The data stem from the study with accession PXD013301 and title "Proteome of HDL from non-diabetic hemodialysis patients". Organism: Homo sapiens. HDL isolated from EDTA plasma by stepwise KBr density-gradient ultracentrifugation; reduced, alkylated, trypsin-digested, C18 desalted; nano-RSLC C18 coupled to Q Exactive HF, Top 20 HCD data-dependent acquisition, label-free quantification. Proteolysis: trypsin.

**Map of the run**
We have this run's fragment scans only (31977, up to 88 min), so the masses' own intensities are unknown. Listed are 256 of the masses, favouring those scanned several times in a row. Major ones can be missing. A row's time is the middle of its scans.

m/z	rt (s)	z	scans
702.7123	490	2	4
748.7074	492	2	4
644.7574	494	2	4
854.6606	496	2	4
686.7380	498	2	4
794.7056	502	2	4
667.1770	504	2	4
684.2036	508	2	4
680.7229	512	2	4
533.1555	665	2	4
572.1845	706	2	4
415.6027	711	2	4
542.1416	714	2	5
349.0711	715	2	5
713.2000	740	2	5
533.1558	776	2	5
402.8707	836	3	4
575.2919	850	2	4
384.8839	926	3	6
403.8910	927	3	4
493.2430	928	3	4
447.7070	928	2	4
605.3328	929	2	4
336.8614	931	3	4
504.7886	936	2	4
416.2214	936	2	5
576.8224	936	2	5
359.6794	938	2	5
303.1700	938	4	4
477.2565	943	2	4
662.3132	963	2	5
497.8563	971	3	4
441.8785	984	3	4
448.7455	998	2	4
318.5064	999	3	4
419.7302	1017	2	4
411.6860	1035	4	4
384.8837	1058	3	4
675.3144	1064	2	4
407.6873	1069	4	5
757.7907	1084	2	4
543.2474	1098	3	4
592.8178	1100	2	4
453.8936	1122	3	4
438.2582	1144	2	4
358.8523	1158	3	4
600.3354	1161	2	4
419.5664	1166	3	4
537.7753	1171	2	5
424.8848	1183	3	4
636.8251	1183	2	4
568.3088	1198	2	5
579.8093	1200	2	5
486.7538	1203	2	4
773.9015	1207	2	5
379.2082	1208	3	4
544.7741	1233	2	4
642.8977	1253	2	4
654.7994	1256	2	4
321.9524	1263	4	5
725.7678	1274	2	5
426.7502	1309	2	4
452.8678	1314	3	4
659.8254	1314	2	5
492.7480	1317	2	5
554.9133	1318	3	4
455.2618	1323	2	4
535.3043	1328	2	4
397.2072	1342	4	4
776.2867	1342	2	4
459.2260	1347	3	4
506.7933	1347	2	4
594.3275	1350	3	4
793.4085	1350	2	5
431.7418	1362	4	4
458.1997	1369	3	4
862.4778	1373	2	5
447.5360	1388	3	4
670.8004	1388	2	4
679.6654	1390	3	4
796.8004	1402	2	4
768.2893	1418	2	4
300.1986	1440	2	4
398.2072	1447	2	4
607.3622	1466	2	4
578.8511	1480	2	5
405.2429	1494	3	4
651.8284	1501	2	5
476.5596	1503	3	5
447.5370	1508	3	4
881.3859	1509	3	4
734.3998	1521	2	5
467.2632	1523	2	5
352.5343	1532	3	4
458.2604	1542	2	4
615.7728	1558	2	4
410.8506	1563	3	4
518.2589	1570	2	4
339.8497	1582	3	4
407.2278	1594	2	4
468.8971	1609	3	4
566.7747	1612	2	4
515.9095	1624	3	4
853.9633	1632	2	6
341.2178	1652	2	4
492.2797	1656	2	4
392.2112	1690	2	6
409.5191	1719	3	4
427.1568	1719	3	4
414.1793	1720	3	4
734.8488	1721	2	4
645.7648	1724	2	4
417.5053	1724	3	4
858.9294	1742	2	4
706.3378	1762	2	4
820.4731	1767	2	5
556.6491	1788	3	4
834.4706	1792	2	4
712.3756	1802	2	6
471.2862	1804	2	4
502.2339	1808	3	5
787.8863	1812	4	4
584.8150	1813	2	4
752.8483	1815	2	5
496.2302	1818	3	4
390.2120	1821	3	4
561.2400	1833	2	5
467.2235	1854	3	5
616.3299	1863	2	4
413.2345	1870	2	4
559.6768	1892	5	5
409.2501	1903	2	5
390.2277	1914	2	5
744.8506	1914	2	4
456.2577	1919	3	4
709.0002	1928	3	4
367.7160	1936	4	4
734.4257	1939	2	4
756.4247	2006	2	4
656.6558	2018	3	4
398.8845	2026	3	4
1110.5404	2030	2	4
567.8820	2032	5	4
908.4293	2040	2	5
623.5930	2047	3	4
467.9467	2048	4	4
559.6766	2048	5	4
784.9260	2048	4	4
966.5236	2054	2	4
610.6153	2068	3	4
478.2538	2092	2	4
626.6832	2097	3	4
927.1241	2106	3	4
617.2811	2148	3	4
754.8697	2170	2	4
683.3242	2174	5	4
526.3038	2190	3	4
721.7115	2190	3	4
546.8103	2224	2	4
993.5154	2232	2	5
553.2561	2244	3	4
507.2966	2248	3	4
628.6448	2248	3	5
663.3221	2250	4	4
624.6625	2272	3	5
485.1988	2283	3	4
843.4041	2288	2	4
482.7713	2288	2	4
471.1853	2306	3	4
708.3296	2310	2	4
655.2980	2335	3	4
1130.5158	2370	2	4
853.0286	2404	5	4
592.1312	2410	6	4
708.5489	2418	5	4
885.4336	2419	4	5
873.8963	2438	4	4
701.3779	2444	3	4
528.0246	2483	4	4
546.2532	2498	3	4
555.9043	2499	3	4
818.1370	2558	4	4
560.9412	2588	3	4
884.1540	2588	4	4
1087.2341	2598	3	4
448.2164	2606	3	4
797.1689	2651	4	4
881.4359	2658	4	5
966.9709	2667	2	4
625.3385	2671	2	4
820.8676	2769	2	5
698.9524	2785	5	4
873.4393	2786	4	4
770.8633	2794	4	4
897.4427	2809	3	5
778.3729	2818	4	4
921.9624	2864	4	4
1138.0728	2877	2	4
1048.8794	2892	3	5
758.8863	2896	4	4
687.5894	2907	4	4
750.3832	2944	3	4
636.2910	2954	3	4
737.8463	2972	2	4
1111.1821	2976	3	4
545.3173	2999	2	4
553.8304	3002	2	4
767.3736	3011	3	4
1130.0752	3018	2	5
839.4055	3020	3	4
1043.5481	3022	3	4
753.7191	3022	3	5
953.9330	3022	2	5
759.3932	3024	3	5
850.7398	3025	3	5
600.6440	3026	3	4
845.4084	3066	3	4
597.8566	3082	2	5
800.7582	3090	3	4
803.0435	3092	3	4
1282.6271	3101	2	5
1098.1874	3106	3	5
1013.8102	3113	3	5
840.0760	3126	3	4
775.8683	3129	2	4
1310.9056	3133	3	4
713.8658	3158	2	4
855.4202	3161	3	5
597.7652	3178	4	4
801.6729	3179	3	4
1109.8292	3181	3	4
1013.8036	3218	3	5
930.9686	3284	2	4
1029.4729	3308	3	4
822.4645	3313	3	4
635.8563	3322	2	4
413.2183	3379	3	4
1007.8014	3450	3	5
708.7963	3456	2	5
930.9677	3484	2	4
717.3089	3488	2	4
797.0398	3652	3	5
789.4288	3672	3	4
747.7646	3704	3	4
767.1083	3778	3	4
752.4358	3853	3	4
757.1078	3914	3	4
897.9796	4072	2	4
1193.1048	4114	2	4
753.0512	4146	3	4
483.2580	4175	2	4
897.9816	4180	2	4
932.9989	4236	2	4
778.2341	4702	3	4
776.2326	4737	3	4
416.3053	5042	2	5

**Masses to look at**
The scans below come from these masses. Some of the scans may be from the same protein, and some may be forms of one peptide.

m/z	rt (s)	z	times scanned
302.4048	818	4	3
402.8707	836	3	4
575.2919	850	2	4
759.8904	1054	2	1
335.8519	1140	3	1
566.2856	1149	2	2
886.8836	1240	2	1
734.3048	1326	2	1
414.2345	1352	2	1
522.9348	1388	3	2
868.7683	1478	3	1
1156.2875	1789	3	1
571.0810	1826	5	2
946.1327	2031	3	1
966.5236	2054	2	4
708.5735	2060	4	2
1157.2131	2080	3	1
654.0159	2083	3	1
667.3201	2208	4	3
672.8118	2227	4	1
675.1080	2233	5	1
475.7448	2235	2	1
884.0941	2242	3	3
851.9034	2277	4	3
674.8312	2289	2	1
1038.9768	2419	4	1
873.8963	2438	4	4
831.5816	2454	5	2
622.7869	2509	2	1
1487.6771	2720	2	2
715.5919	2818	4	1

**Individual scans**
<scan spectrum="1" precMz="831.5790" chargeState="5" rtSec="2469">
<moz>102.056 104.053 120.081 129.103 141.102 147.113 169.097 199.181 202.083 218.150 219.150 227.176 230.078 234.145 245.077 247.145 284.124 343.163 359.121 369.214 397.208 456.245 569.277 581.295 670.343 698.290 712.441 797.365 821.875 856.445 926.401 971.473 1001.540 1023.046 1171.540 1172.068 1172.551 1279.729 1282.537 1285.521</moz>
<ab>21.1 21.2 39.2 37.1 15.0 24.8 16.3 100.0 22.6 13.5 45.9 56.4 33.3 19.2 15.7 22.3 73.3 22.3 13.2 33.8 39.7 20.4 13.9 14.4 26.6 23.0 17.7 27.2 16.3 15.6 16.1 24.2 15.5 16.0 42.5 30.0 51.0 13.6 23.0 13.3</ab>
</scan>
Top candidate: SHC[Carbamidomethyl]IAEVENDEMPADLPSLAADFVESKDVC[Carbamidomethyl]KN[Deamidated]YAEAK
Confidence: 45%
Alternative assignments: SHC[Carbamidomethyl]IAEVEN[Deamidated]DEMPADLPSLAADFVESKDVC[Carbamidomethyl]KNYAEAK (10%)
The peaks do not settle the modification site.
Source protein: Albumin (ALB, P02768), if the peptide is right
Explained peaks, taking the likeliest candidate: 120.08 = immonium F, 129.10 = y1-H2O, 1172.07 = y21^2, 797.37 = b7, 147.11 = y1, 698.29 = b6, 104.05 = immonium M, 102.06 = immonium E, 926.40 = b8, 581.30 = y5, 218.15 = y2

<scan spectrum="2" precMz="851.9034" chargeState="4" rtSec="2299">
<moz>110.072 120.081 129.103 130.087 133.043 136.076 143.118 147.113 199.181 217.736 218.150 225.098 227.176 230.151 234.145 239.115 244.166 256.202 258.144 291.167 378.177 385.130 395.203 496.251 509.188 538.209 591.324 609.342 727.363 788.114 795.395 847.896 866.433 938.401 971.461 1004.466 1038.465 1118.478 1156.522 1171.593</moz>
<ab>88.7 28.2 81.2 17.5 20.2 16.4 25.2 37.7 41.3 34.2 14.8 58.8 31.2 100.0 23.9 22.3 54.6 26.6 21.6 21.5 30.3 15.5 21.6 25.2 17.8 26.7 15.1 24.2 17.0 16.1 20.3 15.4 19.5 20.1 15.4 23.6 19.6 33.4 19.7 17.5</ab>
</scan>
Top candidate: [Carbamidomethyl]-SLHTLFGDKLC[Carbamidomethyl]TVATLRETYGEMADC[Carbamidomethyl]C[Carbamidomethyl]AK
Confidence: 30%
Alternative assignments: SLH[Carbamidomethyl]TLFGDKLC[Carbamidomethyl]TVATLRETYGEMADC[Carbamidomethyl]C[Carbamidomethyl]AK (5%)
The peaks do not settle the modification site.
Source protein: Albumin (ALB, P02768), if the peptide is right
Explained peaks, taking the likeliest candidate: 230.15 = a2, 110.07 = immonium H, 129.10 = y1-H2O, 147.11 = y1, 1118.48 = y19^2, 378.18 = y3, 120.08 = immonium F, 538.21 = y4, 496.25 = b4, 609.34 = b5, 239.12 = int HT, 395.20 = b3, 258.14 = b2, 133.04 = immonium C(cam), 938.40 = y16^2, 1038.47 = y18^2, 130.09 = y1-NH3, 136.08 = immonium Y, 591.32 = b5-H2O, 218.15 = y2

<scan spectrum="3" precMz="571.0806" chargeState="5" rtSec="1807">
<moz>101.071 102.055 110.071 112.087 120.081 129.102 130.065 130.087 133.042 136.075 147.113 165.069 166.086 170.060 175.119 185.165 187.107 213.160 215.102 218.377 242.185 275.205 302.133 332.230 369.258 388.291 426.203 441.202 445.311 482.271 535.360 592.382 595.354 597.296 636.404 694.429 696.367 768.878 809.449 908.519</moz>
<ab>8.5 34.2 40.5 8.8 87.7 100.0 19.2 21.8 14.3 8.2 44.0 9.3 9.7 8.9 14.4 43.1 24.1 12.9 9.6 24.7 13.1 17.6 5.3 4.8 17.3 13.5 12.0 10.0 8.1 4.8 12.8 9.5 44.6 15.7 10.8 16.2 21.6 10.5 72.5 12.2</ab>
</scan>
Top candidate: LVRPEVDVM[Oxidation]C[Carbamidomethyl]TAFH[Carbamidomethyl]DNEETFLKK
Confidence: 35%
Alternative assignments: LVRPEVDVM[Oxidation]C[Carbamidomethyl]TAFHDNEE[Carbamidomethyl]TFLKK (15%); LVRPEVDVM[Oxidation]C[Carbamidomethyl]TAFHDNE[Carbamidomethyl]ETFLKK (15%); LVRPEVDVM[Oxidation]C[Carbamidomethyl]TAFHD[Carbamidomethyl]NEETFLKK (10%)
The peaks do not settle the modification site.
Source protein: Albumin (ALB, P02768), if the peptide is right
Explained peaks, taking the likeliest candidate: 129.10 = y1-H2O, 120.08 = immonium F, 809.45 = b7, 595.35 = b5, 147.11 = y1, 185.17 = a2, 110.07 = immonium H, 102.06 = immonium E, 187.11 = int VD-CO, 130.09 = y1-NH3, 275.21 = y2, 369.26 = b3, 694.43 = b6, 133.04 = immonium C(cam), 388.29 = y3, 242.19 = int LK, 213.16 = b2, 535.36 = y4, 908.52 = b8, 636.40 = y5, 215.10 = int VD, 112.09 = immonium R-NH3, 482.27 = int VRPE

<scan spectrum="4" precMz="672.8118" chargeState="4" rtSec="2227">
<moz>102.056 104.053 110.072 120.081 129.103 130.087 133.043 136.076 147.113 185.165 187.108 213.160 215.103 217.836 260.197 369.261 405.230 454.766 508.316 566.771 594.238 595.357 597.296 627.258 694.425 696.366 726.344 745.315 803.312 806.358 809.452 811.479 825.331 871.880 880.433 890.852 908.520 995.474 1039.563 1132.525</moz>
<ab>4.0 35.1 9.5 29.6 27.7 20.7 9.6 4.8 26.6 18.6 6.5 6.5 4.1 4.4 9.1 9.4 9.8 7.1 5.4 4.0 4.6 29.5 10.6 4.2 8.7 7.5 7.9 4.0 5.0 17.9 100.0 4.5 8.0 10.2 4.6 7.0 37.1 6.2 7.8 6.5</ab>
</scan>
Top candidate: no peptide assigned

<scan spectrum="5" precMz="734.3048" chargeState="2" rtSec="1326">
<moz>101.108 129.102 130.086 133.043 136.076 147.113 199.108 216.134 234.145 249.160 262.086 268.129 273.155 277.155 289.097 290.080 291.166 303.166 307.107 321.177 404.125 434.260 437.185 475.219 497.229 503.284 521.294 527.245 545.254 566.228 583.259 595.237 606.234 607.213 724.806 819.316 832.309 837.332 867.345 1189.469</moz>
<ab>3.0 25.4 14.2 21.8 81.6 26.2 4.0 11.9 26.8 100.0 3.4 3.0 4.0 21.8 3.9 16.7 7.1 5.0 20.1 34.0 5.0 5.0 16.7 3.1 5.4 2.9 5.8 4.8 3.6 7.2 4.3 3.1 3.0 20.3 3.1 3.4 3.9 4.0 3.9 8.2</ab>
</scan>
Top candidate: YIC[Carbamidomethyl]ENQDSISSK with an aluminium ion in place of three protons (+23.958 Da); the site is not settled
Confidence: 90%
Alternative assignments: -
Source protein: Albumin (ALB, P02768)
Explained peaks: 249.16 = a2, 136.08 = immonium Y, 321.18 = y3, 234.15 = y2, 147.11 = y1, 129.10 = y1-H2O, 133.04 = immonium C(cam), 277.16 = b2, 437.19 = b3, 290.08 = int C[Carbamidomethyl]E, 130.09 = y1-NH3, 216.13 = y2-H2O, 566.23 = b4, 521.29 = y5, 434.26 = y4, 404.13 = int C[Carbamidomethyl]EN, 303.17 = y3-H2O, 262.09 = int C[Carbamidomethyl]E-CO, 101.11 = immonium K, 503.28 = y5-H2O

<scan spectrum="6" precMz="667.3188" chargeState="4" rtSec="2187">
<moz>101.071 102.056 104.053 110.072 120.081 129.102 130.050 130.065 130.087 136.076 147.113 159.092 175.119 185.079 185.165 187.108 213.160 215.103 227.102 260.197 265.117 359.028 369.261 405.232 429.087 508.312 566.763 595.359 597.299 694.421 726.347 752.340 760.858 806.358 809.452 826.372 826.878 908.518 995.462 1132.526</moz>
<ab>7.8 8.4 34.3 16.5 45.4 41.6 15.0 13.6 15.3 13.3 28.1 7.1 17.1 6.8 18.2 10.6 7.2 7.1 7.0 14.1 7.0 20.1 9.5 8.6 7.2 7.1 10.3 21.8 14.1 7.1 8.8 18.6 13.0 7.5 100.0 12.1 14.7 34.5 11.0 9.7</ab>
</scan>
Top candidate: LVRPEVDVM[Oxidation]C[Carbamidomethyl]TAFHDNEETFLK
Confidence: 99%
Alternative assignments: -
Source protein: Albumin (ALB, P02768)
Explained peaks: 809.45 = b7, 120.08 = immonium F, 129.10 = y1-H2O, 908.52 = b8, 104.05 = immonium M, 147.11 = y1, 595.36 = b5, 185.17 = a2, 110.07 = immonium H, 130.09 = y1-NH3, 260.20 = y2, 995.46 = y8, 187.11 = int VD-CO, 566.76 = y9^2, 1132.53 = y9, 369.26 = b3, 726.35 = y12^2, 405.23 = b7^2, 102.06 = immonium E, 806.36 = y13^2, 213.16 = b2, 215.10 = int VD, 508.31 = y4, 694.42 = b6, 227.10 = int PE

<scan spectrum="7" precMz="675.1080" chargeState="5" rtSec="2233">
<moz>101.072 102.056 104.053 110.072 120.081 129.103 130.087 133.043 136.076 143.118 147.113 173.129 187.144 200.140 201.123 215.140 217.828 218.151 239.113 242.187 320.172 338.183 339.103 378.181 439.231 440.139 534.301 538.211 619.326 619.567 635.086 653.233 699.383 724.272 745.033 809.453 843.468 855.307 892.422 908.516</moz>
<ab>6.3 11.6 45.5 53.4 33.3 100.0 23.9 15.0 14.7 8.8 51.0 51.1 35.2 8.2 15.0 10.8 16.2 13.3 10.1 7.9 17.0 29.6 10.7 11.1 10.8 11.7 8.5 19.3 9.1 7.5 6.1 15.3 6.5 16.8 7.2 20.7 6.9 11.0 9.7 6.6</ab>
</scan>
Top candidate: SLHTLFGDKLC[Carbamidomethyl]TVATLRETYGEMADC[Carbamidomethyl]C[Carbamidomethyl]AK with an aluminium ion in place of three protons (+23.958 Da); the site is not settled
Confidence: 40%
Alternative assignments: -
Source protein: Albumin (ALB, P02768), if the peptide is right
Explained peaks: 129.10 = y1-H2O, 110.07 = immonium H, 173.13 = a2, 147.11 = y1, 104.05 = immonium M, 187.14 = int TL-CO, 120.08 = immonium F, 338.18 = b3, 130.09 = y1-NH3, 538.21 = y4, 320.17 = b3-H2O, 201.12 = b2, 133.04 = immonium C(cam), 136.08 = immonium Y, 218.15 = y2, 440.14 = y7^2, 102.06 = immonium E, 378.18 = y3, 215.14 = int TL, 439.23 = b4, 339.10 = y5^2, 239.11 = int HT, 534.30 = b5-H2O, 200.14 = y2-H2O, 242.19 = int KL, 699.38 = b6, 635.09 = y27^5

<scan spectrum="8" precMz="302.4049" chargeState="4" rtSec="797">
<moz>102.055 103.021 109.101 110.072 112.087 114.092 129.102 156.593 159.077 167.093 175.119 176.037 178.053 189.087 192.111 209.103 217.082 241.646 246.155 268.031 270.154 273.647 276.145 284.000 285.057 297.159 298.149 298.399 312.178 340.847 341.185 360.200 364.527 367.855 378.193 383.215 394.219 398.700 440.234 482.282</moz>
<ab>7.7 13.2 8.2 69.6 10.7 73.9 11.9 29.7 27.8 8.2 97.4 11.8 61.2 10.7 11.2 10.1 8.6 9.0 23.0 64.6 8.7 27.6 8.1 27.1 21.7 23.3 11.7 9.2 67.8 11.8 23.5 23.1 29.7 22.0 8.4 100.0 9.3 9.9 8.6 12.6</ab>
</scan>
Top candidate: DAHKSE[Carbamidomethyl]VAHR
Confidence: 40%
Alternative assignments: [Carbamidomethyl]-DAHKSEVAHR (10%); DAH[Carbamidomethyl]KSEVAHR (10%); DAHK[Carbamidomethyl]SEVAHR (5%)
The peaks do not settle the modification site.
Source protein: Albumin (ALB, P02768), if the peptide is right
Explained peaks, taking the likeliest candidate: 383.22 = y3, 175.12 = y1, 110.07 = immonium H, 312.18 = y2, 156.59 = y2^2, 364.53 = y9^3, 159.08 = a2, 273.65 = y9^4, 482.28 = y4, 340.85 = y8^3, 298.15 = precursor-NH3^4, 192.11 = y3^2, 112.09 = immonium R-NH3, 209.10 = int AH, 298.40 = precursor-NH3^4+i, 241.65 = y4^2, 378.19 = y6^2

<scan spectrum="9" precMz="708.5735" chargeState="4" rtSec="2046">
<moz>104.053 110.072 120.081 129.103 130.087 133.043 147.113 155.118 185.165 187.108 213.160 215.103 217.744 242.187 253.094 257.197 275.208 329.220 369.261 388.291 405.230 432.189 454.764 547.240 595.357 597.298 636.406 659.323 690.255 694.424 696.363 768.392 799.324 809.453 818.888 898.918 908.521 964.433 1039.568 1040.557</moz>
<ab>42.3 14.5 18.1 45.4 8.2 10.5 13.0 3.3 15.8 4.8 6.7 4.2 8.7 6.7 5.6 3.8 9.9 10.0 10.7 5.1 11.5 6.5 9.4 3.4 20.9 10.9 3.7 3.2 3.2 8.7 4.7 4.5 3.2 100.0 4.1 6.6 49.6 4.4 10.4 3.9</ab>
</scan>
Top candidate: none found

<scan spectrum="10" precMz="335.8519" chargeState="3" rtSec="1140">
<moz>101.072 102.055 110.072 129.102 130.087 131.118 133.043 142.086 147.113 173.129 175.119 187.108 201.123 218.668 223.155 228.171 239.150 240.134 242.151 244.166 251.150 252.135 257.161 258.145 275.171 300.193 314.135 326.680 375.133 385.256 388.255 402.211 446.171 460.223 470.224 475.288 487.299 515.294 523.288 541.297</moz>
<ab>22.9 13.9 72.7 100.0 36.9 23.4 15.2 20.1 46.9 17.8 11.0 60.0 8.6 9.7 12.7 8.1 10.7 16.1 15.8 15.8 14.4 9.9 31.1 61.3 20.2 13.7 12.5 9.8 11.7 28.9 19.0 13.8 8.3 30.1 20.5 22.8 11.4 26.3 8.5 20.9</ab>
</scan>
Top candidate: LK[Carboxymethyl]C[Carbamidomethyl]ASLQK
Confidence: 70%
Alternative assignments: -
Source protein: Albumin (ALB, P02768), if the peptide is right
Explained peaks: 129.10 = y1-H2O, 258.15 = y2-NH3, 147.11 = y1, 130.09 = y1-NH3, 257.16 = y2-H2O, 460.22 = b3, 101.07 = immonium Q, 475.29 = y4, 275.17 = y2, 142.09 = b2-NH3^2, 388.26 = y3, 133.04 = immonium C(cam), 300.19 = b2

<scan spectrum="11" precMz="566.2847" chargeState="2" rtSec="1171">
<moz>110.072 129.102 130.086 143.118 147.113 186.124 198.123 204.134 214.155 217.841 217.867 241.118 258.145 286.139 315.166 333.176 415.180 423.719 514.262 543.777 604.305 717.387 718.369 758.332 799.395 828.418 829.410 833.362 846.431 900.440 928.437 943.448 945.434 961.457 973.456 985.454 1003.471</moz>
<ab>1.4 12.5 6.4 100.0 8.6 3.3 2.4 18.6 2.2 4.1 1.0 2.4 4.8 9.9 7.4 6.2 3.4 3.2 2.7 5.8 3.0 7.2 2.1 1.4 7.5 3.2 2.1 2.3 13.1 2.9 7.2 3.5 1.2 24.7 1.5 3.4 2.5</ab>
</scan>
Top candidate: [Carbamidomethyl]-LDELRDEGK
Confidence: 85%
Alternative assignments: -
Source protein: Albumin (ALB, P02768)
Explained peaks: 143.12 = a1, 961.46 = y8, 204.13 = y2, 846.43 = y7, 129.10 = y1-H2O, 286.14 = b2, 147.11 = y1, 799.40 = b6, 315.17 = y3-H2O, 717.39 = y6, 928.44 = b7, 130.09 = y1-NH3, 333.18 = y3, 258.15 = a2, 943.45 = y8-H2O, 415.18 = b3, 985.45 = b8, 186.12 = y2-H2O, 828.42 = y7-H2O, 423.72 = y7^2, 604.31 = y5, 900.44 = a7, 514.26 = int DELR, 829.41 = y7-NH3

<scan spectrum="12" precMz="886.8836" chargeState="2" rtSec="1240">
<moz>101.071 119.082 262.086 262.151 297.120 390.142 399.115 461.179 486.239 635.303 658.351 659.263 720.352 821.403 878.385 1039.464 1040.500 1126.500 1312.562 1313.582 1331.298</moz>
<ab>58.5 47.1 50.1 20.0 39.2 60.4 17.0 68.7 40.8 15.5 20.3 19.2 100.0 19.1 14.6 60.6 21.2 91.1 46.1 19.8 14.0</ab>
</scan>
Top candidate: TC[Carbamidomethyl]QAWSSMTPHSHSR
Confidence: 99%
Alternative assignments: -
Source protein: Apolipoprotein(a) (LPA, P08519)
Explained peaks: 720.35 = y6, 1126.50 = y10, 461.18 = b4, 1039.46 = y9, 390.14 = b3, 101.07 = immonium Q, 262.09 = b2, 1312.56 = y11, 486.24 = y4, 262.15 = y2, 821.40 = y7, 878.39 = precursor-NH3^2

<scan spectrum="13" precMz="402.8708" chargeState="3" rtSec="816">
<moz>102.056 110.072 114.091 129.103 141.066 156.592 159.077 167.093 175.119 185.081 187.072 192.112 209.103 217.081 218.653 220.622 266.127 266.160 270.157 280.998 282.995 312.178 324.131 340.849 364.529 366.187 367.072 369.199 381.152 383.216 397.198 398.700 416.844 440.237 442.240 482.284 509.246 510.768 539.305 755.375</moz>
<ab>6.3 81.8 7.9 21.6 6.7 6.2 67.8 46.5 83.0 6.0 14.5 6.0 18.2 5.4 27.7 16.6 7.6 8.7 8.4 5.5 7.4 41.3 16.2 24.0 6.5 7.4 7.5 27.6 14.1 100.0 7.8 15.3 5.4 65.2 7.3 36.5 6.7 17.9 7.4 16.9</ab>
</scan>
Top candidate: DAHKSEVAH[Carbamidomethyl]R
Confidence: 45%
Alternative assignments: DAHKSE[Carbamidomethyl]VAHR (25%)
The peaks do not settle the modification site.
Source protein: Albumin (ALB, P02768), if the peptide is right
Explained peaks, taking the likeliest candidate: 175.12 = y1, 110.07 = immonium H, 159.08 = a2, 440.24 = y3, 369.20 = y2, 340.85 = y8^3, 209.10 = int AH, 510.77 = y8^2, 755.38 = y6, 220.62 = y3^2, 324.13 = b3, 187.07 = b2, 266.16 = int HK, 270.16 = y4^2, 397.20 = precursor-NH3^3, 266.13 = int AH[Carbamidomethyl], 539.31 = y4, 442.24 = y7^2, 364.53 = y9^3, 102.06 = immonium E, 217.08 = int SE

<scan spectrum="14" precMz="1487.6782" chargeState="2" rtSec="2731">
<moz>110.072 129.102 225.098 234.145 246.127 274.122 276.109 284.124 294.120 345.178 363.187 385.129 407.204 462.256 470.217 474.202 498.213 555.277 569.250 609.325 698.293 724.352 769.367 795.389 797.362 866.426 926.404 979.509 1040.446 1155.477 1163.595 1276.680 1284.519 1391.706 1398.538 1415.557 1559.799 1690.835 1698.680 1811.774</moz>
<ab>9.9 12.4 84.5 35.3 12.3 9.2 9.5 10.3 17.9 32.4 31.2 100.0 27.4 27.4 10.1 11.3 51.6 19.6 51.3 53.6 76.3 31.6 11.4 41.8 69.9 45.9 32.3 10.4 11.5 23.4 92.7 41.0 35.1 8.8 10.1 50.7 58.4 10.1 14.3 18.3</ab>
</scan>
Top candidate: SHC[Carbamidomethyl]IAEVENDEMPADLPSLAADFVESK
Confidence: 99%
Alternative assignments: -
Source protein: Albumin (ALB, P02768)
Explained peaks: 385.13 = b3, 1163.60 = y11, 225.10 = b2, 698.29 = b6, 797.36 = b7, 1559.80 = y15, 609.33 = y5, 498.21 = b4, 569.25 = b5, 1415.56 = b12, 866.43 = y8, 795.39 = y7, 1276.68 = y12, 234.15 = y2, 1284.52 = b11, 345.18 = y3-H2O, 926.40 = b8, 724.35 = y6, 363.19 = y3, 462.26 = y4, 1155.48 = b10, 555.28 = int PSLAAD, 1811.77 = b16, 1698.68 = b15, 129.10 = y1-H2O, 246.13 = int C[Carbamidomethyl]I-CO, 1040.45 = b9, 769.37 = a7, 474.20 = int C[Carbamidomethyl]IAE, 979.51 = y9, 284.12 = int PAD, 470.22 = a4, 1690.84 = y16, 1398.54 = b12-NH3, 110.07 = immonium H, 274.12 = int C[Carbamidomethyl]I, 1391.71 = y13

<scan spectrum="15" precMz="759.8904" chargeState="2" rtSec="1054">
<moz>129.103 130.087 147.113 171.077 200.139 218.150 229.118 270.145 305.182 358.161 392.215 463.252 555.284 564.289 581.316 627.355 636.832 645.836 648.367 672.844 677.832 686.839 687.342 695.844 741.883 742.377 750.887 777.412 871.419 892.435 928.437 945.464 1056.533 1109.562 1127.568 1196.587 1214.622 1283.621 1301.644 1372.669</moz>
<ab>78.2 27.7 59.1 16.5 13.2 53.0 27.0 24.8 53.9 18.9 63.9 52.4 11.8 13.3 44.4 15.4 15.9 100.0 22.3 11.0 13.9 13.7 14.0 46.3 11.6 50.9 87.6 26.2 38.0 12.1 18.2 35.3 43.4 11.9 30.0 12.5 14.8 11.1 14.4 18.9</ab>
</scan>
Top candidate: LDELRDEGKASSAK
Confidence: 99%
Alternative assignments: -
Source protein: Albumin (ALB, P02768)
Explained peaks: 645.84 = y12^2, 750.89 = precursor-H2O^2, 129.10 = y1-H2O, 392.22 = y4, 147.11 = y1, 305.18 = y3, 218.15 = y2, 463.25 = y5, 742.38 = b6, 581.32 = y11^2, 1056.53 = b9, 871.42 = b7, 1127.57 = b10, 130.09 = y1-NH3, 229.12 = b2, 777.41 = y8, 648.37 = y7, 1372.67 = b13, 358.16 = b3, 928.44 = b8, 636.83 = y12-H2O^2, 1301.64 = b12, 687.34 = b13^2+i, 677.83 = b13-H2O^2, 686.84 = b13^2, 564.29 = b10^2, 200.14 = y2-H2O, 1196.59 = b11-H2O, 892.44 = y9, 1109.56 = b10-H2O, 555.28 = b10-H2O^2, 1283.62 = b12-H2O

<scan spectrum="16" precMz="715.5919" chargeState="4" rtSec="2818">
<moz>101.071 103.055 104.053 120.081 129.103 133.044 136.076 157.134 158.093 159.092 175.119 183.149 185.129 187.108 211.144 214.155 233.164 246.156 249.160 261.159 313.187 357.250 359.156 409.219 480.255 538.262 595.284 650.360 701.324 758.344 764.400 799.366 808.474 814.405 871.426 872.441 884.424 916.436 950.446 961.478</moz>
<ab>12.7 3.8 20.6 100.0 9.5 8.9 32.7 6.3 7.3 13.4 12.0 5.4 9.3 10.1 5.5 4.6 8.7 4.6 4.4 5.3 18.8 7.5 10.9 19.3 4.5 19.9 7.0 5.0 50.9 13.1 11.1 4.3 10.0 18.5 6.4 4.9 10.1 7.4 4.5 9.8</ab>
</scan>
Top candidate: [Carbamidomethyl]-DVC[Carbamidomethyl]KNYAEAKDVFLGMFLYEYAR
Confidence: 30%
Alternative assignments: -
Source protein: Albumin (ALB, P02768), if the peptide is right
Explained peaks: 120.08 = immonium F, 701.32 = y5, 136.08 = immonium Y, 104.05 = immonium M, 538.26 = y4, 409.22 = y3, 814.41 = y6, 175.12 = y1, 884.42 = b15^2, 961.48 = y7, 133.04 = immonium C(cam), 233.16 = int FL-CO, 158.09 = y1-NH3, 261.16 = int FL, 246.16 = y2, 799.37 = b13^2

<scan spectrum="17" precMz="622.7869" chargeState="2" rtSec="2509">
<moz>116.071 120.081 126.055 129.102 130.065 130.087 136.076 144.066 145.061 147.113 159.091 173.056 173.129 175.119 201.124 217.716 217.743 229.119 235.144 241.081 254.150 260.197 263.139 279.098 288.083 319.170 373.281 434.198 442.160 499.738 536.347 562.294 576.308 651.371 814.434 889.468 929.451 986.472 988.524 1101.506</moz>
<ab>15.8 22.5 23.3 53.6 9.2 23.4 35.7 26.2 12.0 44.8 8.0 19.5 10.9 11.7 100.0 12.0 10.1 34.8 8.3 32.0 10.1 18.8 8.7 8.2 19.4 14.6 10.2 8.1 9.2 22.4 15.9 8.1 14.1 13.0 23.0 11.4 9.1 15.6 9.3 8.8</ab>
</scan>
Top candidate: [Acetyl]-TDGDYDYLIK
Confidence: 99%
Alternative assignments: -
Source protein: Ras-related protein Rab-27B (RAB27B, O00194)
Explained peaks: 129.10 = y1-H2O, 147.11 = y1, 136.08 = immonium Y, 241.08 = b2-H2O, 144.07 = b1, 130.09 = y1-NH3, 814.43 = y6, 288.08 = int DGD, 260.20 = y2, 536.35 = y4, 116.07 = a1, 986.47 = y8, 651.37 = y5, 373.28 = y3, 442.16 = int YDY, 929.45 = y7, 1101.51 = y9

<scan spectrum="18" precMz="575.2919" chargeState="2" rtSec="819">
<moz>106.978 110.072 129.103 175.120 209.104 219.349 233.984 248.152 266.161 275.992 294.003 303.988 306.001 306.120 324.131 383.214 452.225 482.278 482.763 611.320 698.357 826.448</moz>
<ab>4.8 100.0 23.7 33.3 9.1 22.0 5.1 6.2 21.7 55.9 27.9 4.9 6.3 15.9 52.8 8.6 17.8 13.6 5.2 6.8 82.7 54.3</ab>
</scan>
Top candidate: DAHKSEVAHR
Confidence: 99%
Alternative assignments: -
Source protein: Albumin (ALB, P02768)
Explained peaks: 110.07 = immonium H, 698.36 = y6, 826.45 = y7, 324.13 = b3, 175.12 = y1, 266.16 = int HK, 452.23 = b4, 306.12 = b3-H2O, 482.28 = y4, 209.10 = int AH, 383.21 = y3, 611.32 = y5

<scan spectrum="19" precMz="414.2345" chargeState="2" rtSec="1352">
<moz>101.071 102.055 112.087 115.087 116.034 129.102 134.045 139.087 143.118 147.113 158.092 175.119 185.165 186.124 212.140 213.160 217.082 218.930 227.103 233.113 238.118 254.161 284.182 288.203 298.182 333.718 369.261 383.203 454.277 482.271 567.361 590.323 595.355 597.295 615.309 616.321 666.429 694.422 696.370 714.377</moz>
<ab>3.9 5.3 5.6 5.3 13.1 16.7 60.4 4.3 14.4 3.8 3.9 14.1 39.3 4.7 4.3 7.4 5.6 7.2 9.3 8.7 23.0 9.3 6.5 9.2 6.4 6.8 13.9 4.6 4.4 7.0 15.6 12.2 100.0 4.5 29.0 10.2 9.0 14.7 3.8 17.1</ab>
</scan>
Against scan 6, the neutral mass is about 1838.79 Da lighter. Recurring here: scan 6's b2, b3, b5 and b6.
Top candidate: LVRPEVD
Confidence: 95%
Alternative assignments: -
Source protein: Albumin (ALB, P02768)
Explained peaks: 595.36 = b5, 134.05 = y1, 185.17 = a2, 615.31 = y5, 714.38 = y6, 567.36 = a5, 694.42 = b6, 369.26 = b3, 116.03 = y1-H2O, 254.16 = int RP, 227.10 = int PE, 666.43 = a6, 233.11 = y2, 213.16 = b2, 482.27 = int VRPE, 298.18 = b5^2, 112.09 = immonium R-NH3, 102.06 = immonium E, 383.20 = int RPE, 597.30 = y5-H2O, 696.37 = y6-H2O

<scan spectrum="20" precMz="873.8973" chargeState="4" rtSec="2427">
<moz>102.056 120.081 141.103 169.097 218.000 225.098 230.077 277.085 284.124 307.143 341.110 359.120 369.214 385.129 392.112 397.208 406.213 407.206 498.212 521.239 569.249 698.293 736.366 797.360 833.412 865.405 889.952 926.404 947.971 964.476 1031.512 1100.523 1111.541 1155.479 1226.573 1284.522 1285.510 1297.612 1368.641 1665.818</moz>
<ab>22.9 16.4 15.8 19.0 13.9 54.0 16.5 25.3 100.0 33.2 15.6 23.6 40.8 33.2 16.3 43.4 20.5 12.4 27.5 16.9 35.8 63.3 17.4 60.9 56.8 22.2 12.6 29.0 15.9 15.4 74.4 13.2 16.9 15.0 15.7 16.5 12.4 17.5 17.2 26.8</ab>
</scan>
Compared with scan 14, this peptide measures about 518.22 Da heavier. Recurring here: scan 14's b3, b4, b5, b6, b7, b8, b10 and b11.
Top candidate: SHC[Carbamidomethyl]IAEVENDEM[Oxidation]PADLPSLAADFVESKDVC[Carbamidomethyl]K
Confidence: 99%
Alternative assignments: -
Source protein: Albumin (ALB, P02768)
Explained peaks: 284.12 = int PAD, 1031.51 = y19^2, 698.29 = b6, 797.36 = b7, 833.41 = y15^2, 225.10 = b2, 397.21 = int PADL, 369.21 = int PSLA, 569.25 = b5, 307.14 = y2, 385.13 = b3, 926.40 = b8, 498.21 = b4, 1665.82 = y15, 277.09 = int EM[Oxidation], 359.12 = int END, 102.06 = immonium E, 865.41 = y7, 406.21 = y3, 169.10 = int PA, 1297.61 = y11, 736.37 = y6, 1368.64 = y12, 521.24 = y4, 1111.54 = y9, 1284.52 = b11, 230.08 = int ND, 120.08 = immonium F, 392.11 = int DEM[Oxidation], 141.10 = int PA-CO, 1226.57 = y10, 341.11 = int END-H2O, 964.48 = y8, 1155.48 = b10, 889.95 = y16^2

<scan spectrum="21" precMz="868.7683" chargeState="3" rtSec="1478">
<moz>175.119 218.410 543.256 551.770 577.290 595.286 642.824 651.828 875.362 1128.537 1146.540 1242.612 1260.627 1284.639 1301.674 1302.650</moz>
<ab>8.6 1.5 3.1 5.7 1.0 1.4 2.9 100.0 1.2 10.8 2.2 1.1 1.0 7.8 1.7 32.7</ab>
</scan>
Top candidate: unidentified

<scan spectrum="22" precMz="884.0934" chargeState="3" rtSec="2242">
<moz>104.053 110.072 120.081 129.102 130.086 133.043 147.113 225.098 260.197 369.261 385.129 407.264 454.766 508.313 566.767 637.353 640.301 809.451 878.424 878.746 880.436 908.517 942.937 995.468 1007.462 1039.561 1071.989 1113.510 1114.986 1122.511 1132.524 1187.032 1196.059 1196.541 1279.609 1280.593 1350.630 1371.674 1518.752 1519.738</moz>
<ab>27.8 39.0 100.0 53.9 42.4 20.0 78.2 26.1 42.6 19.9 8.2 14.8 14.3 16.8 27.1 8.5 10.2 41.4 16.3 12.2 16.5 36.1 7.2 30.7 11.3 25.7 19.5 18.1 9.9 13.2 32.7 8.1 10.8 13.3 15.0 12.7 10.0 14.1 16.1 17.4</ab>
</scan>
Compared with scan 6, the neutral mass is about 15.99 Da lighter. Shared peaks include scan 6's b7, b8, y1, y2, y4, y8, y9 and y9^2.
Top candidate: LVRPEVDVMC[Carbamidomethyl]TAFHDNEETFLK
Confidence: 99%
Alternative assignments: -
Source protein: Albumin (ALB, P02768)
Explained peaks: 120.08 = immonium F, 147.11 = y1, 129.10 = y1-H2O, 260.20 = y2, 130.09 = y1-NH3, 809.45 = b7, 110.07 = immonium H, 908.52 = b8, 1132.52 = y9, 995.47 = y8, 104.05 = immonium M, 566.77 = y9^2, 1039.56 = b9, 133.04 = immonium C(cam), 369.26 = b3, 1071.99 = b18^2, 1113.51 = b19-H2O^2, 508.31 = y4, 880.44 = y7, 878.42 = precursor-NH3^3, 1518.75 = b13, 407.26 = y3, 454.77 = b8^2, 1371.67 = b12, 1122.51 = b19^2, 1007.46 = b17^2, 640.30 = y10^2, 1350.63 = y11, 637.35 = y5, 1187.03 = b20-H2O^2, 942.94 = b16^2

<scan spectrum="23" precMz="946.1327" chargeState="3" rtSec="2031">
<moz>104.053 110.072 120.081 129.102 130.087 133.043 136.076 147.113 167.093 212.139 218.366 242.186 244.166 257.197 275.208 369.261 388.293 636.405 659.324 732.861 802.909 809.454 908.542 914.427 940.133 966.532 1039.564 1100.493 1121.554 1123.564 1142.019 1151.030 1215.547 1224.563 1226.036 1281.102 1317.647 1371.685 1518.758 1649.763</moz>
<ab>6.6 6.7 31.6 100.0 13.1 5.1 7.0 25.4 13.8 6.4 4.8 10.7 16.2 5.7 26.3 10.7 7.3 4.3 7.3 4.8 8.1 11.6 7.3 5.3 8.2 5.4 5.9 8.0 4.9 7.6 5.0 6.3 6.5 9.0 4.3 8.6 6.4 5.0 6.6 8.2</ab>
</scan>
Top candidate: not identified

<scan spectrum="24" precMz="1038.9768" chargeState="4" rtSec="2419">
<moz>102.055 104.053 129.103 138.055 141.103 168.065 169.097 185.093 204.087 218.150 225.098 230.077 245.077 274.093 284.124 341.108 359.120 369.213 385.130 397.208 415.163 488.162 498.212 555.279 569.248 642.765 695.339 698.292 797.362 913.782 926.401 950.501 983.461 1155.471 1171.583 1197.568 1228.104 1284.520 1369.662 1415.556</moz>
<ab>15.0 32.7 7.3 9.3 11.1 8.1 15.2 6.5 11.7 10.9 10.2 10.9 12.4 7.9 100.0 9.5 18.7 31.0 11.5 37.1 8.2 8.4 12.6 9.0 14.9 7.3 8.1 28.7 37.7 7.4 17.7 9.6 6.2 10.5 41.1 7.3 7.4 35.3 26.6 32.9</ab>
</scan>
Compared with scan 14, the neutral mass is about 1178.54 Da heavier. Recurring here: scan 14's b4, b5, b6, b7, b8, b10, b11 and b12.
Top candidate: SHC[Carbamidomethyl]IAEVENDEMPADLPSLAADFVESKDVC[Carbamidomethyl]KNYAEAK
Confidence: 90%
Alternative assignments: -
Source protein: Albumin (ALB, P02768)
Explained peaks: 284.12 = int PAD, 1171.58 = y21^2, 797.36 = b7, 397.21 = int PADL, 1284.52 = b11, 1415.56 = b12, 104.05 = immonium M, 369.21 = int PSLA, 698.29 = b6, 1369.66 = y25^2, 359.12 = int END, 926.40 = b8, 169.10 = int PA, 102.06 = immonium E, 569.25 = b5, 498.21 = b4, 245.08 = int DE, 385.13 = b3, 141.10 = int PA-CO, 218.15 = y2, 230.08 = int ND, 1155.47 = b10, 225.10 = b2, 341.11 = int END-H2O, 555.28 = int PSLAAD, 488.16 = int ENDE, 415.16 = int MPAD, 695.34 = y6, 1228.10 = y22^2, 642.77 = b11^2, 1197.57 = y10, 129.10 = y1-H2O, 185.09 = int PS, 983.46 = y8

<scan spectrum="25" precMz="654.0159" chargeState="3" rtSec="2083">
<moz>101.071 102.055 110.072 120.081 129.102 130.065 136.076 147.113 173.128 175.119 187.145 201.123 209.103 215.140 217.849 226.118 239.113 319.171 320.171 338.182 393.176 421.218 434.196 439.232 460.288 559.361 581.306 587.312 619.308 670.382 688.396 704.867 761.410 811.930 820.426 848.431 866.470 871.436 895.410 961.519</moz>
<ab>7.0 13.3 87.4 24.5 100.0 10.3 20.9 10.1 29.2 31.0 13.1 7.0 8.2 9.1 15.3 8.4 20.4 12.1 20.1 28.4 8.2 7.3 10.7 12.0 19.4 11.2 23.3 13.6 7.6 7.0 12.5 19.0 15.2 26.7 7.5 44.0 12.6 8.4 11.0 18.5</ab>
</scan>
Top candidate: SLHTLFGDKLC[Carbamidomethyl]T[Formyl]VATLR
Confidence: 90%
Alternative assignments: -
Source protein: Albumin (ALB, P02768)
Explained peaks: 110.07 = immonium H, 848.43 = y7, 175.12 = y1, 173.13 = a2, 338.18 = b3, 811.93 = y14^2, 120.08 = immonium F, 239.11 = int HT, 320.17 = b3-H2O, 460.29 = y4, 704.87 = y12^2, 961.52 = y8, 761.41 = y13^2, 587.31 = y15^3, 187.15 = int TL-CO, 688.40 = y6, 439.23 = b4, 559.36 = y5, 215.14 = int TL, 871.44 = b8, 421.22 = b4-H2O, 670.38 = y6-H2O, 201.12 = b2

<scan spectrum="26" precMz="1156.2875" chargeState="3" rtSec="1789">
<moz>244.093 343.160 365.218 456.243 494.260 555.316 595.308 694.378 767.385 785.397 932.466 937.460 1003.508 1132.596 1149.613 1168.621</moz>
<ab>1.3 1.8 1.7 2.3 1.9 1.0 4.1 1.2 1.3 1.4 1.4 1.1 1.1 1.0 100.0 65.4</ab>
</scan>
Top candidate: RLHKAQEAPGTNGSLVLATPGAGARPEPDSLQAR with an M+1 precursor
Confidence: 35%
Alternative assignments: EVNLVELALATNIPKGC[Carbamidomethyl]AETAVRVHVSYLDGK (20%)
The evidence is split between these peptides.
Source protein: Multimerin-2 (MMRN2, Q9H8L6), if the peptide is right
Explained peaks, taking the likeliest candidate: 1149.61 = b24^2, 1168.62 = y10

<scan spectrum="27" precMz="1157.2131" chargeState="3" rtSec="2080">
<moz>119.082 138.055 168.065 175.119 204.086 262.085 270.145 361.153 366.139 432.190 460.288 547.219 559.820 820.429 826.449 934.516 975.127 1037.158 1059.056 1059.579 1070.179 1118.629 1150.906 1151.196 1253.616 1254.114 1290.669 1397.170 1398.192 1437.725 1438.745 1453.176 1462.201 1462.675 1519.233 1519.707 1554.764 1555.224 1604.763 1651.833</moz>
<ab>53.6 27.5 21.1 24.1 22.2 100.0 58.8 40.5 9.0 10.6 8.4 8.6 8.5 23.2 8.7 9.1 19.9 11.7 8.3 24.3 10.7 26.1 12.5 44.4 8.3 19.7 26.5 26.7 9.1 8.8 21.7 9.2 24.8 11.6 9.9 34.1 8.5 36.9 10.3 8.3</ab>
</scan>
Top candidate: TC[Carbamidomethyl]VADESAENC[Carbamidomethyl]DKSLHTLFGDK[Carboxymethyl]LC[Carbamidomethyl]TVATLR
Confidence: 35%
Alternative assignments: -
Source protein: Albumin (ALB, P02768), if the peptide is right
Explained peaks: 262.09 = b2, 1151.20 = precursor-H2O^3, 361.15 = b3, 1555.22 = y27^2, 1519.71 = y26^2, 1462.20 = y25^2, 1059.58 = y18^2, 175.12 = y1, 820.43 = y7, 1438.75 = y12, 1254.11 = y21^2, 1037.16 = y27^3, 1070.18 = y28^3, 432.19 = b4, 1604.76 = y28^2, 1453.18 = y25-H2O^2, 547.22 = b5, 460.29 = y4

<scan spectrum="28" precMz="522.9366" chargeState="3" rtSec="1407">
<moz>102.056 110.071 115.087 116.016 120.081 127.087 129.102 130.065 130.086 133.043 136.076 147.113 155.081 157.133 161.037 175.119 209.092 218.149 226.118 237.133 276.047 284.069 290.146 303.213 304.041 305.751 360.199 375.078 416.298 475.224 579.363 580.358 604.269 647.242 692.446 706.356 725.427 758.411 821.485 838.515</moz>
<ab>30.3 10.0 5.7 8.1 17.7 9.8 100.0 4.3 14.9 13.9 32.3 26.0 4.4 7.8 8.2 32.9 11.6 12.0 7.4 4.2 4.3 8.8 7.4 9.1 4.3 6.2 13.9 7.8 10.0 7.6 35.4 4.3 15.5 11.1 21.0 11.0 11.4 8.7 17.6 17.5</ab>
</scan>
Top candidate: NKEDC[Carbamidomethyl]VEIYIKR
Confidence: 98%
Alternative assignments: -
Source protein: L-selectin (SELL, P14151)
Explained peaks: 579.36 = y4, 175.12 = y1, 136.08 = immonium Y, 102.06 = immonium E, 692.45 = y5, 821.49 = y6, 133.04 = immonium C(cam), 647.24 = b5, 416.30 = y3, 303.21 = y2, 226.12 = b2-NH3

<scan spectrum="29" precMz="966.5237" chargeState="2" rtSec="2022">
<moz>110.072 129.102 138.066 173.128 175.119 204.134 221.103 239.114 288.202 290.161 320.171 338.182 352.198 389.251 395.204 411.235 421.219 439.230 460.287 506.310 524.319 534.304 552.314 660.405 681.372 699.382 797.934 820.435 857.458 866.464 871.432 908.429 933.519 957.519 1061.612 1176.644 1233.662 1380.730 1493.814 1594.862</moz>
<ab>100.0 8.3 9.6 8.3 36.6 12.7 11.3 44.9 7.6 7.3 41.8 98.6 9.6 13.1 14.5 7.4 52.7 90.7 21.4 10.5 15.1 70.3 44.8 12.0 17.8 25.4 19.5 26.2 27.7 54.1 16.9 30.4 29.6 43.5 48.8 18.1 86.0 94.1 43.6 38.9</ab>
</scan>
Compared with scan 25, the neutral mass is about 27.99 Da lighter. The peaks in common include that scan's b3, b4, b8, y1 and y4. Moved by the same mass, divided by the ion's charge: scan 25's y6 to 660.41, y7 to 820.44, y8 to 933.52, y14^2 to 797.93.
Top candidate: SLHTLFGDKLC[Carbamidomethyl]TVATLR
Confidence: 99%
Alternative assignments: -
Source protein: Albumin (ALB, P02768)
Explained peaks: 110.07 = immonium H, 338.18 = b3, 1380.73 = y12, 439.23 = b4, 1233.66 = y11, 534.30 = b5-H2O, 866.46 = y15^2, 421.22 = b4-H2O, 1061.61 = y9, 239.11 = int HT, 552.31 = b5, 1493.81 = y13, 957.52 = precursor-H2O^2, 320.17 = b3-H2O, 1594.86 = y14, 175.12 = y1, 933.52 = y8, 857.46 = y15-H2O^2, 820.44 = y7, 699.38 = b6, 460.29 = y4, 797.93 = y14^2, 1176.64 = y10, 681.37 = b6-H2O, 871.43 = b8, 524.32 = a5, 389.25 = y3, 660.41 = y6, 221.10 = int HT-H2O, 352.20 = int LHT, 173.13 = a2, 288.20 = y2, 411.24 = a4

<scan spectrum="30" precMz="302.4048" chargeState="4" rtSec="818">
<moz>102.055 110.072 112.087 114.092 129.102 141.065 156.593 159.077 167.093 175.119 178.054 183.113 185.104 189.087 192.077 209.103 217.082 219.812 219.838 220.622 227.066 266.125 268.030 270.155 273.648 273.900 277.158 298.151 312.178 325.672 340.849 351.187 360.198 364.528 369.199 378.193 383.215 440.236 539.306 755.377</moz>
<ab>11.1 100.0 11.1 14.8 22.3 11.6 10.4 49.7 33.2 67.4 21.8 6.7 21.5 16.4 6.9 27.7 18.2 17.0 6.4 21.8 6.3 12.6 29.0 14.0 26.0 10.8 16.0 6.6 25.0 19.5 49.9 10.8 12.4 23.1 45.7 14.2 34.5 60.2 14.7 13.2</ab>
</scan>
Relative to scan 18, this peptide measures about 57.02 Da heavier. The peaks in common include scan 18's y1. Moved by the same mass: that scan's y3 to 440.24, y4 to 539.31, y6 to 755.38.
Top candidate: DAHKSEVAH[Carbamidomethyl]R
Confidence: 75%
Alternative assignments: -
Source protein: Albumin (ALB, P02768), if the peptide is right
Explained peaks: 110.07 = immonium H, 175.12 = y1, 440.24 = y3, 340.85 = y8^3, 159.08 = a2, 369.20 = y2, 209.10 = int AH, 273.65 = y9^4, 364.53 = y9^3, 220.62 = y3^2, 185.10 = y2^2, 325.67 = y5-H2O^2, 217.08 = int SE, 189.09 = int SE-CO, 539.31 = y4, 378.19 = y6^2, 270.16 = y4^2, 755.38 = y6, 266.13 = int AH[Carbamidomethyl], 112.09 = immonium R-NH3, 102.06 = immonium E, 273.90 = y9^4+i, 351.19 = y2-H2O, 298.15 = precursor-NH3^4

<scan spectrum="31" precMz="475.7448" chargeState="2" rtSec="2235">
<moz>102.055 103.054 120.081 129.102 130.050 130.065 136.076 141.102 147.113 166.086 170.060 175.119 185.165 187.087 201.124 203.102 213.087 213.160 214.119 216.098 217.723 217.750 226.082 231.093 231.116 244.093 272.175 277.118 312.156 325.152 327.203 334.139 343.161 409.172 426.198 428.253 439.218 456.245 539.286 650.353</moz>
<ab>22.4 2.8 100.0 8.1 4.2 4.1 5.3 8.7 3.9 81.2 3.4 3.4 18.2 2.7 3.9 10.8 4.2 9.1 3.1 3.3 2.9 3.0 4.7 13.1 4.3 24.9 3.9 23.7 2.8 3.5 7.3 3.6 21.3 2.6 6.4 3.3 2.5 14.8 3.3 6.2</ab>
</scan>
Top candidate: LVNEVTEF
Confidence: 95%
Alternative assignments: -
Source protein: Albumin (ALB, P02768)
Explained peaks: 120.08 = immonium F, 166.09 = y1, 244.09 = int NE, 277.12 = y2-H2O, 102.06 = immonium E, 343.16 = int VNE, 185.17 = a2, 456.25 = b4, 213.16 = b2, 327.20 = b3, 226.08 = int NE-H2O, 201.12 = int VT, 325.15 = int VNE-H2O, 428.25 = a4, 216.10 = int NE-CO, 214.12 = int VN, 439.22 = b4-NH3

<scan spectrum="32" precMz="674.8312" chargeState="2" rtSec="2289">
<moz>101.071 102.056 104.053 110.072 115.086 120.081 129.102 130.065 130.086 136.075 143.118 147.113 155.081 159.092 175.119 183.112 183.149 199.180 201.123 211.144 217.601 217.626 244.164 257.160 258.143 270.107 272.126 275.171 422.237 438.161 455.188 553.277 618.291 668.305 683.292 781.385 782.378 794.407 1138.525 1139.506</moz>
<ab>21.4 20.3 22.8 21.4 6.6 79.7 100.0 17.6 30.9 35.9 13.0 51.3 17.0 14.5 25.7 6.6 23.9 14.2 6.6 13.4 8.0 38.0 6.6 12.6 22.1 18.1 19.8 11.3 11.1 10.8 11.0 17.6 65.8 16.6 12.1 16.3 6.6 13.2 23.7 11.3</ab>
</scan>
Top candidate: LPGDNALDMFQK
Confidence: 99%
Alternative assignments: -
Source protein: Polyunsaturated fatty acid lipoxygenase ALOX12 (ALOX12, P18054)
Explained peaks: 129.10 = y1-H2O, 120.08 = immonium F, 618.29 = y11^2, 147.11 = y1, 130.09 = y1-NH3, 183.15 = a2, 1138.53 = y10, 104.05 = immonium M, 258.14 = y2-NH3, 101.07 = immonium Q, 270.11 = int PGD, 553.28 = y4, 155.08 = int PG, 668.31 = y5, 781.39 = y6, 211.14 = b2, 257.16 = y2-H2O, 275.17 = y2, 422.24 = y3, 455.19 = int PGDNA

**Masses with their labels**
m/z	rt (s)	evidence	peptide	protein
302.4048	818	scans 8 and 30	DAHKSEVAH[Carbamidomethyl]R (uncertain)	ALB, if the peptide is right
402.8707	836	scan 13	DAHKSEVAH[Carbamidomethyl]R (only a guess)	ALB, if the peptide is right
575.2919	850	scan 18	DAHKSEVAHR	ALB
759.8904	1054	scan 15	LDELRDEGKASSAK	ALB
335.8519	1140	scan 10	LK[Carboxymethyl]C[Carbamidomethyl]ASLQK (uncertain)	ALB, if the peptide is right
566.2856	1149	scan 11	[Carbamidomethyl]-LDELRDEGK	ALB
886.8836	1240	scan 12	TC[Carbamidomethyl]QAWSSMTPHSHSR	LPA
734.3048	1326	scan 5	YIC[Carbamidomethyl]ENQDSISSK with an aluminium ion in place of three protons (+23.958 Da); the site is not settled	ALB
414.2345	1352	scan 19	LVRPEVD	ALB
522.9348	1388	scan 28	NKEDC[Carbamidomethyl]VEIYIKR	SELL
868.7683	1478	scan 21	unknown	-
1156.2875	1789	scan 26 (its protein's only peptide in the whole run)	RLHKAQEAPGTNGSLVLATPGAGARPEPDSLQAR with an M+1 precursor (only a guess)	MMRN2, if the peptide is right (rests on one peptide)
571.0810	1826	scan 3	LVRPEVDVM[Oxidation]C[Carbamidomethyl]TAFH[Carbamidomethyl]DNEETFLKK (only a guess)	ALB, if the peptide is right
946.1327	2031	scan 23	unknown	-
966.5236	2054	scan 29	SLHTLFGDKLC[Carbamidomethyl]TVATLR	ALB
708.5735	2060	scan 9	unknown	-
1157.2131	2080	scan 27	TC[Carbamidomethyl]VADESAENC[Carbamidomethyl]DKSLHTLFGDK[Carboxymethyl]LC[Carbamidomethyl]TVATLR (only a guess)	ALB, if the peptide is right
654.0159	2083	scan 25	SLHTLFGDKLC[Carbamidomethyl]T[Formyl]VATLR	ALB
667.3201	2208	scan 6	LVRPEVDVM[Oxidation]C[Carbamidomethyl]TAFHDNEETFLK	ALB
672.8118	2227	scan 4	unknown	-
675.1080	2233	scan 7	SLHTLFGDKLC[Carbamidomethyl]TVATLRETYGEMADC[Carbamidomethyl]C[Carbamidomethyl]AK + an aluminium ion in place of three protons (+23.958 Da) (site open) (only a guess)	ALB, if the peptide is right
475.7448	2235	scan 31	LVNEVTEF	ALB
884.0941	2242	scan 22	LVRPEVDVMC[Carbamidomethyl]TAFHDNEETFLK	ALB
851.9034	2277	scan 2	[Carbamidomethyl]-SLHTLFGDKLC[Carbamidomethyl]TVATLRETYGEMADC[Carbamidomethyl]C[Carbamidomethyl]AK (only a guess)	ALB, if the peptide is right
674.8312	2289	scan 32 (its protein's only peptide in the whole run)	LPGDNALDMFQK	ALOX12 (rests on one peptide)
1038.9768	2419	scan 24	SHC[Carbamidomethyl]IAEVENDEMPADLPSLAADFVESKDVC[Carbamidomethyl]KNYAEAK	ALB
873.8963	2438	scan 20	SHC[Carbamidomethyl]IAEVENDEM[Oxidation]PADLPSLAADFVESKDVC[Carbamidomethyl]K	ALB
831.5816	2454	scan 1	SHC[Carbamidomethyl]IAEVENDEMPADLPSLAADFVESKDVC[Carbamidomethyl]KN[Deamidated]YAEAK (only a guess)	ALB, if the peptide is right
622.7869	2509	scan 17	[Acetyl]-TDGDYDYLIK	RAB27B
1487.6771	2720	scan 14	SHC[Carbamidomethyl]IAEVENDEMPADLPSLAADFVESK	ALB
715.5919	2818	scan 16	[Carbamidomethyl]-DVC[Carbamidomethyl]KNYAEAKDVFLGMFLYEYAR (only a guess)	ALB, if the peptide is right

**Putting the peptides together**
- Scans 5, 6, 11, 14, 15, 18, 19, 20, 22, 24, 25, 29 and 31: 11 peptides of Albumin (ALB, P02768). These scans cover residues 25-34, 66-73, 89-105, 139-160, 206-219, 287-298 and 311-347 of its 609 residues. Scans 1, 2, 3, 7, 8, 10, 13, 16, 27 and 30 may belong here too.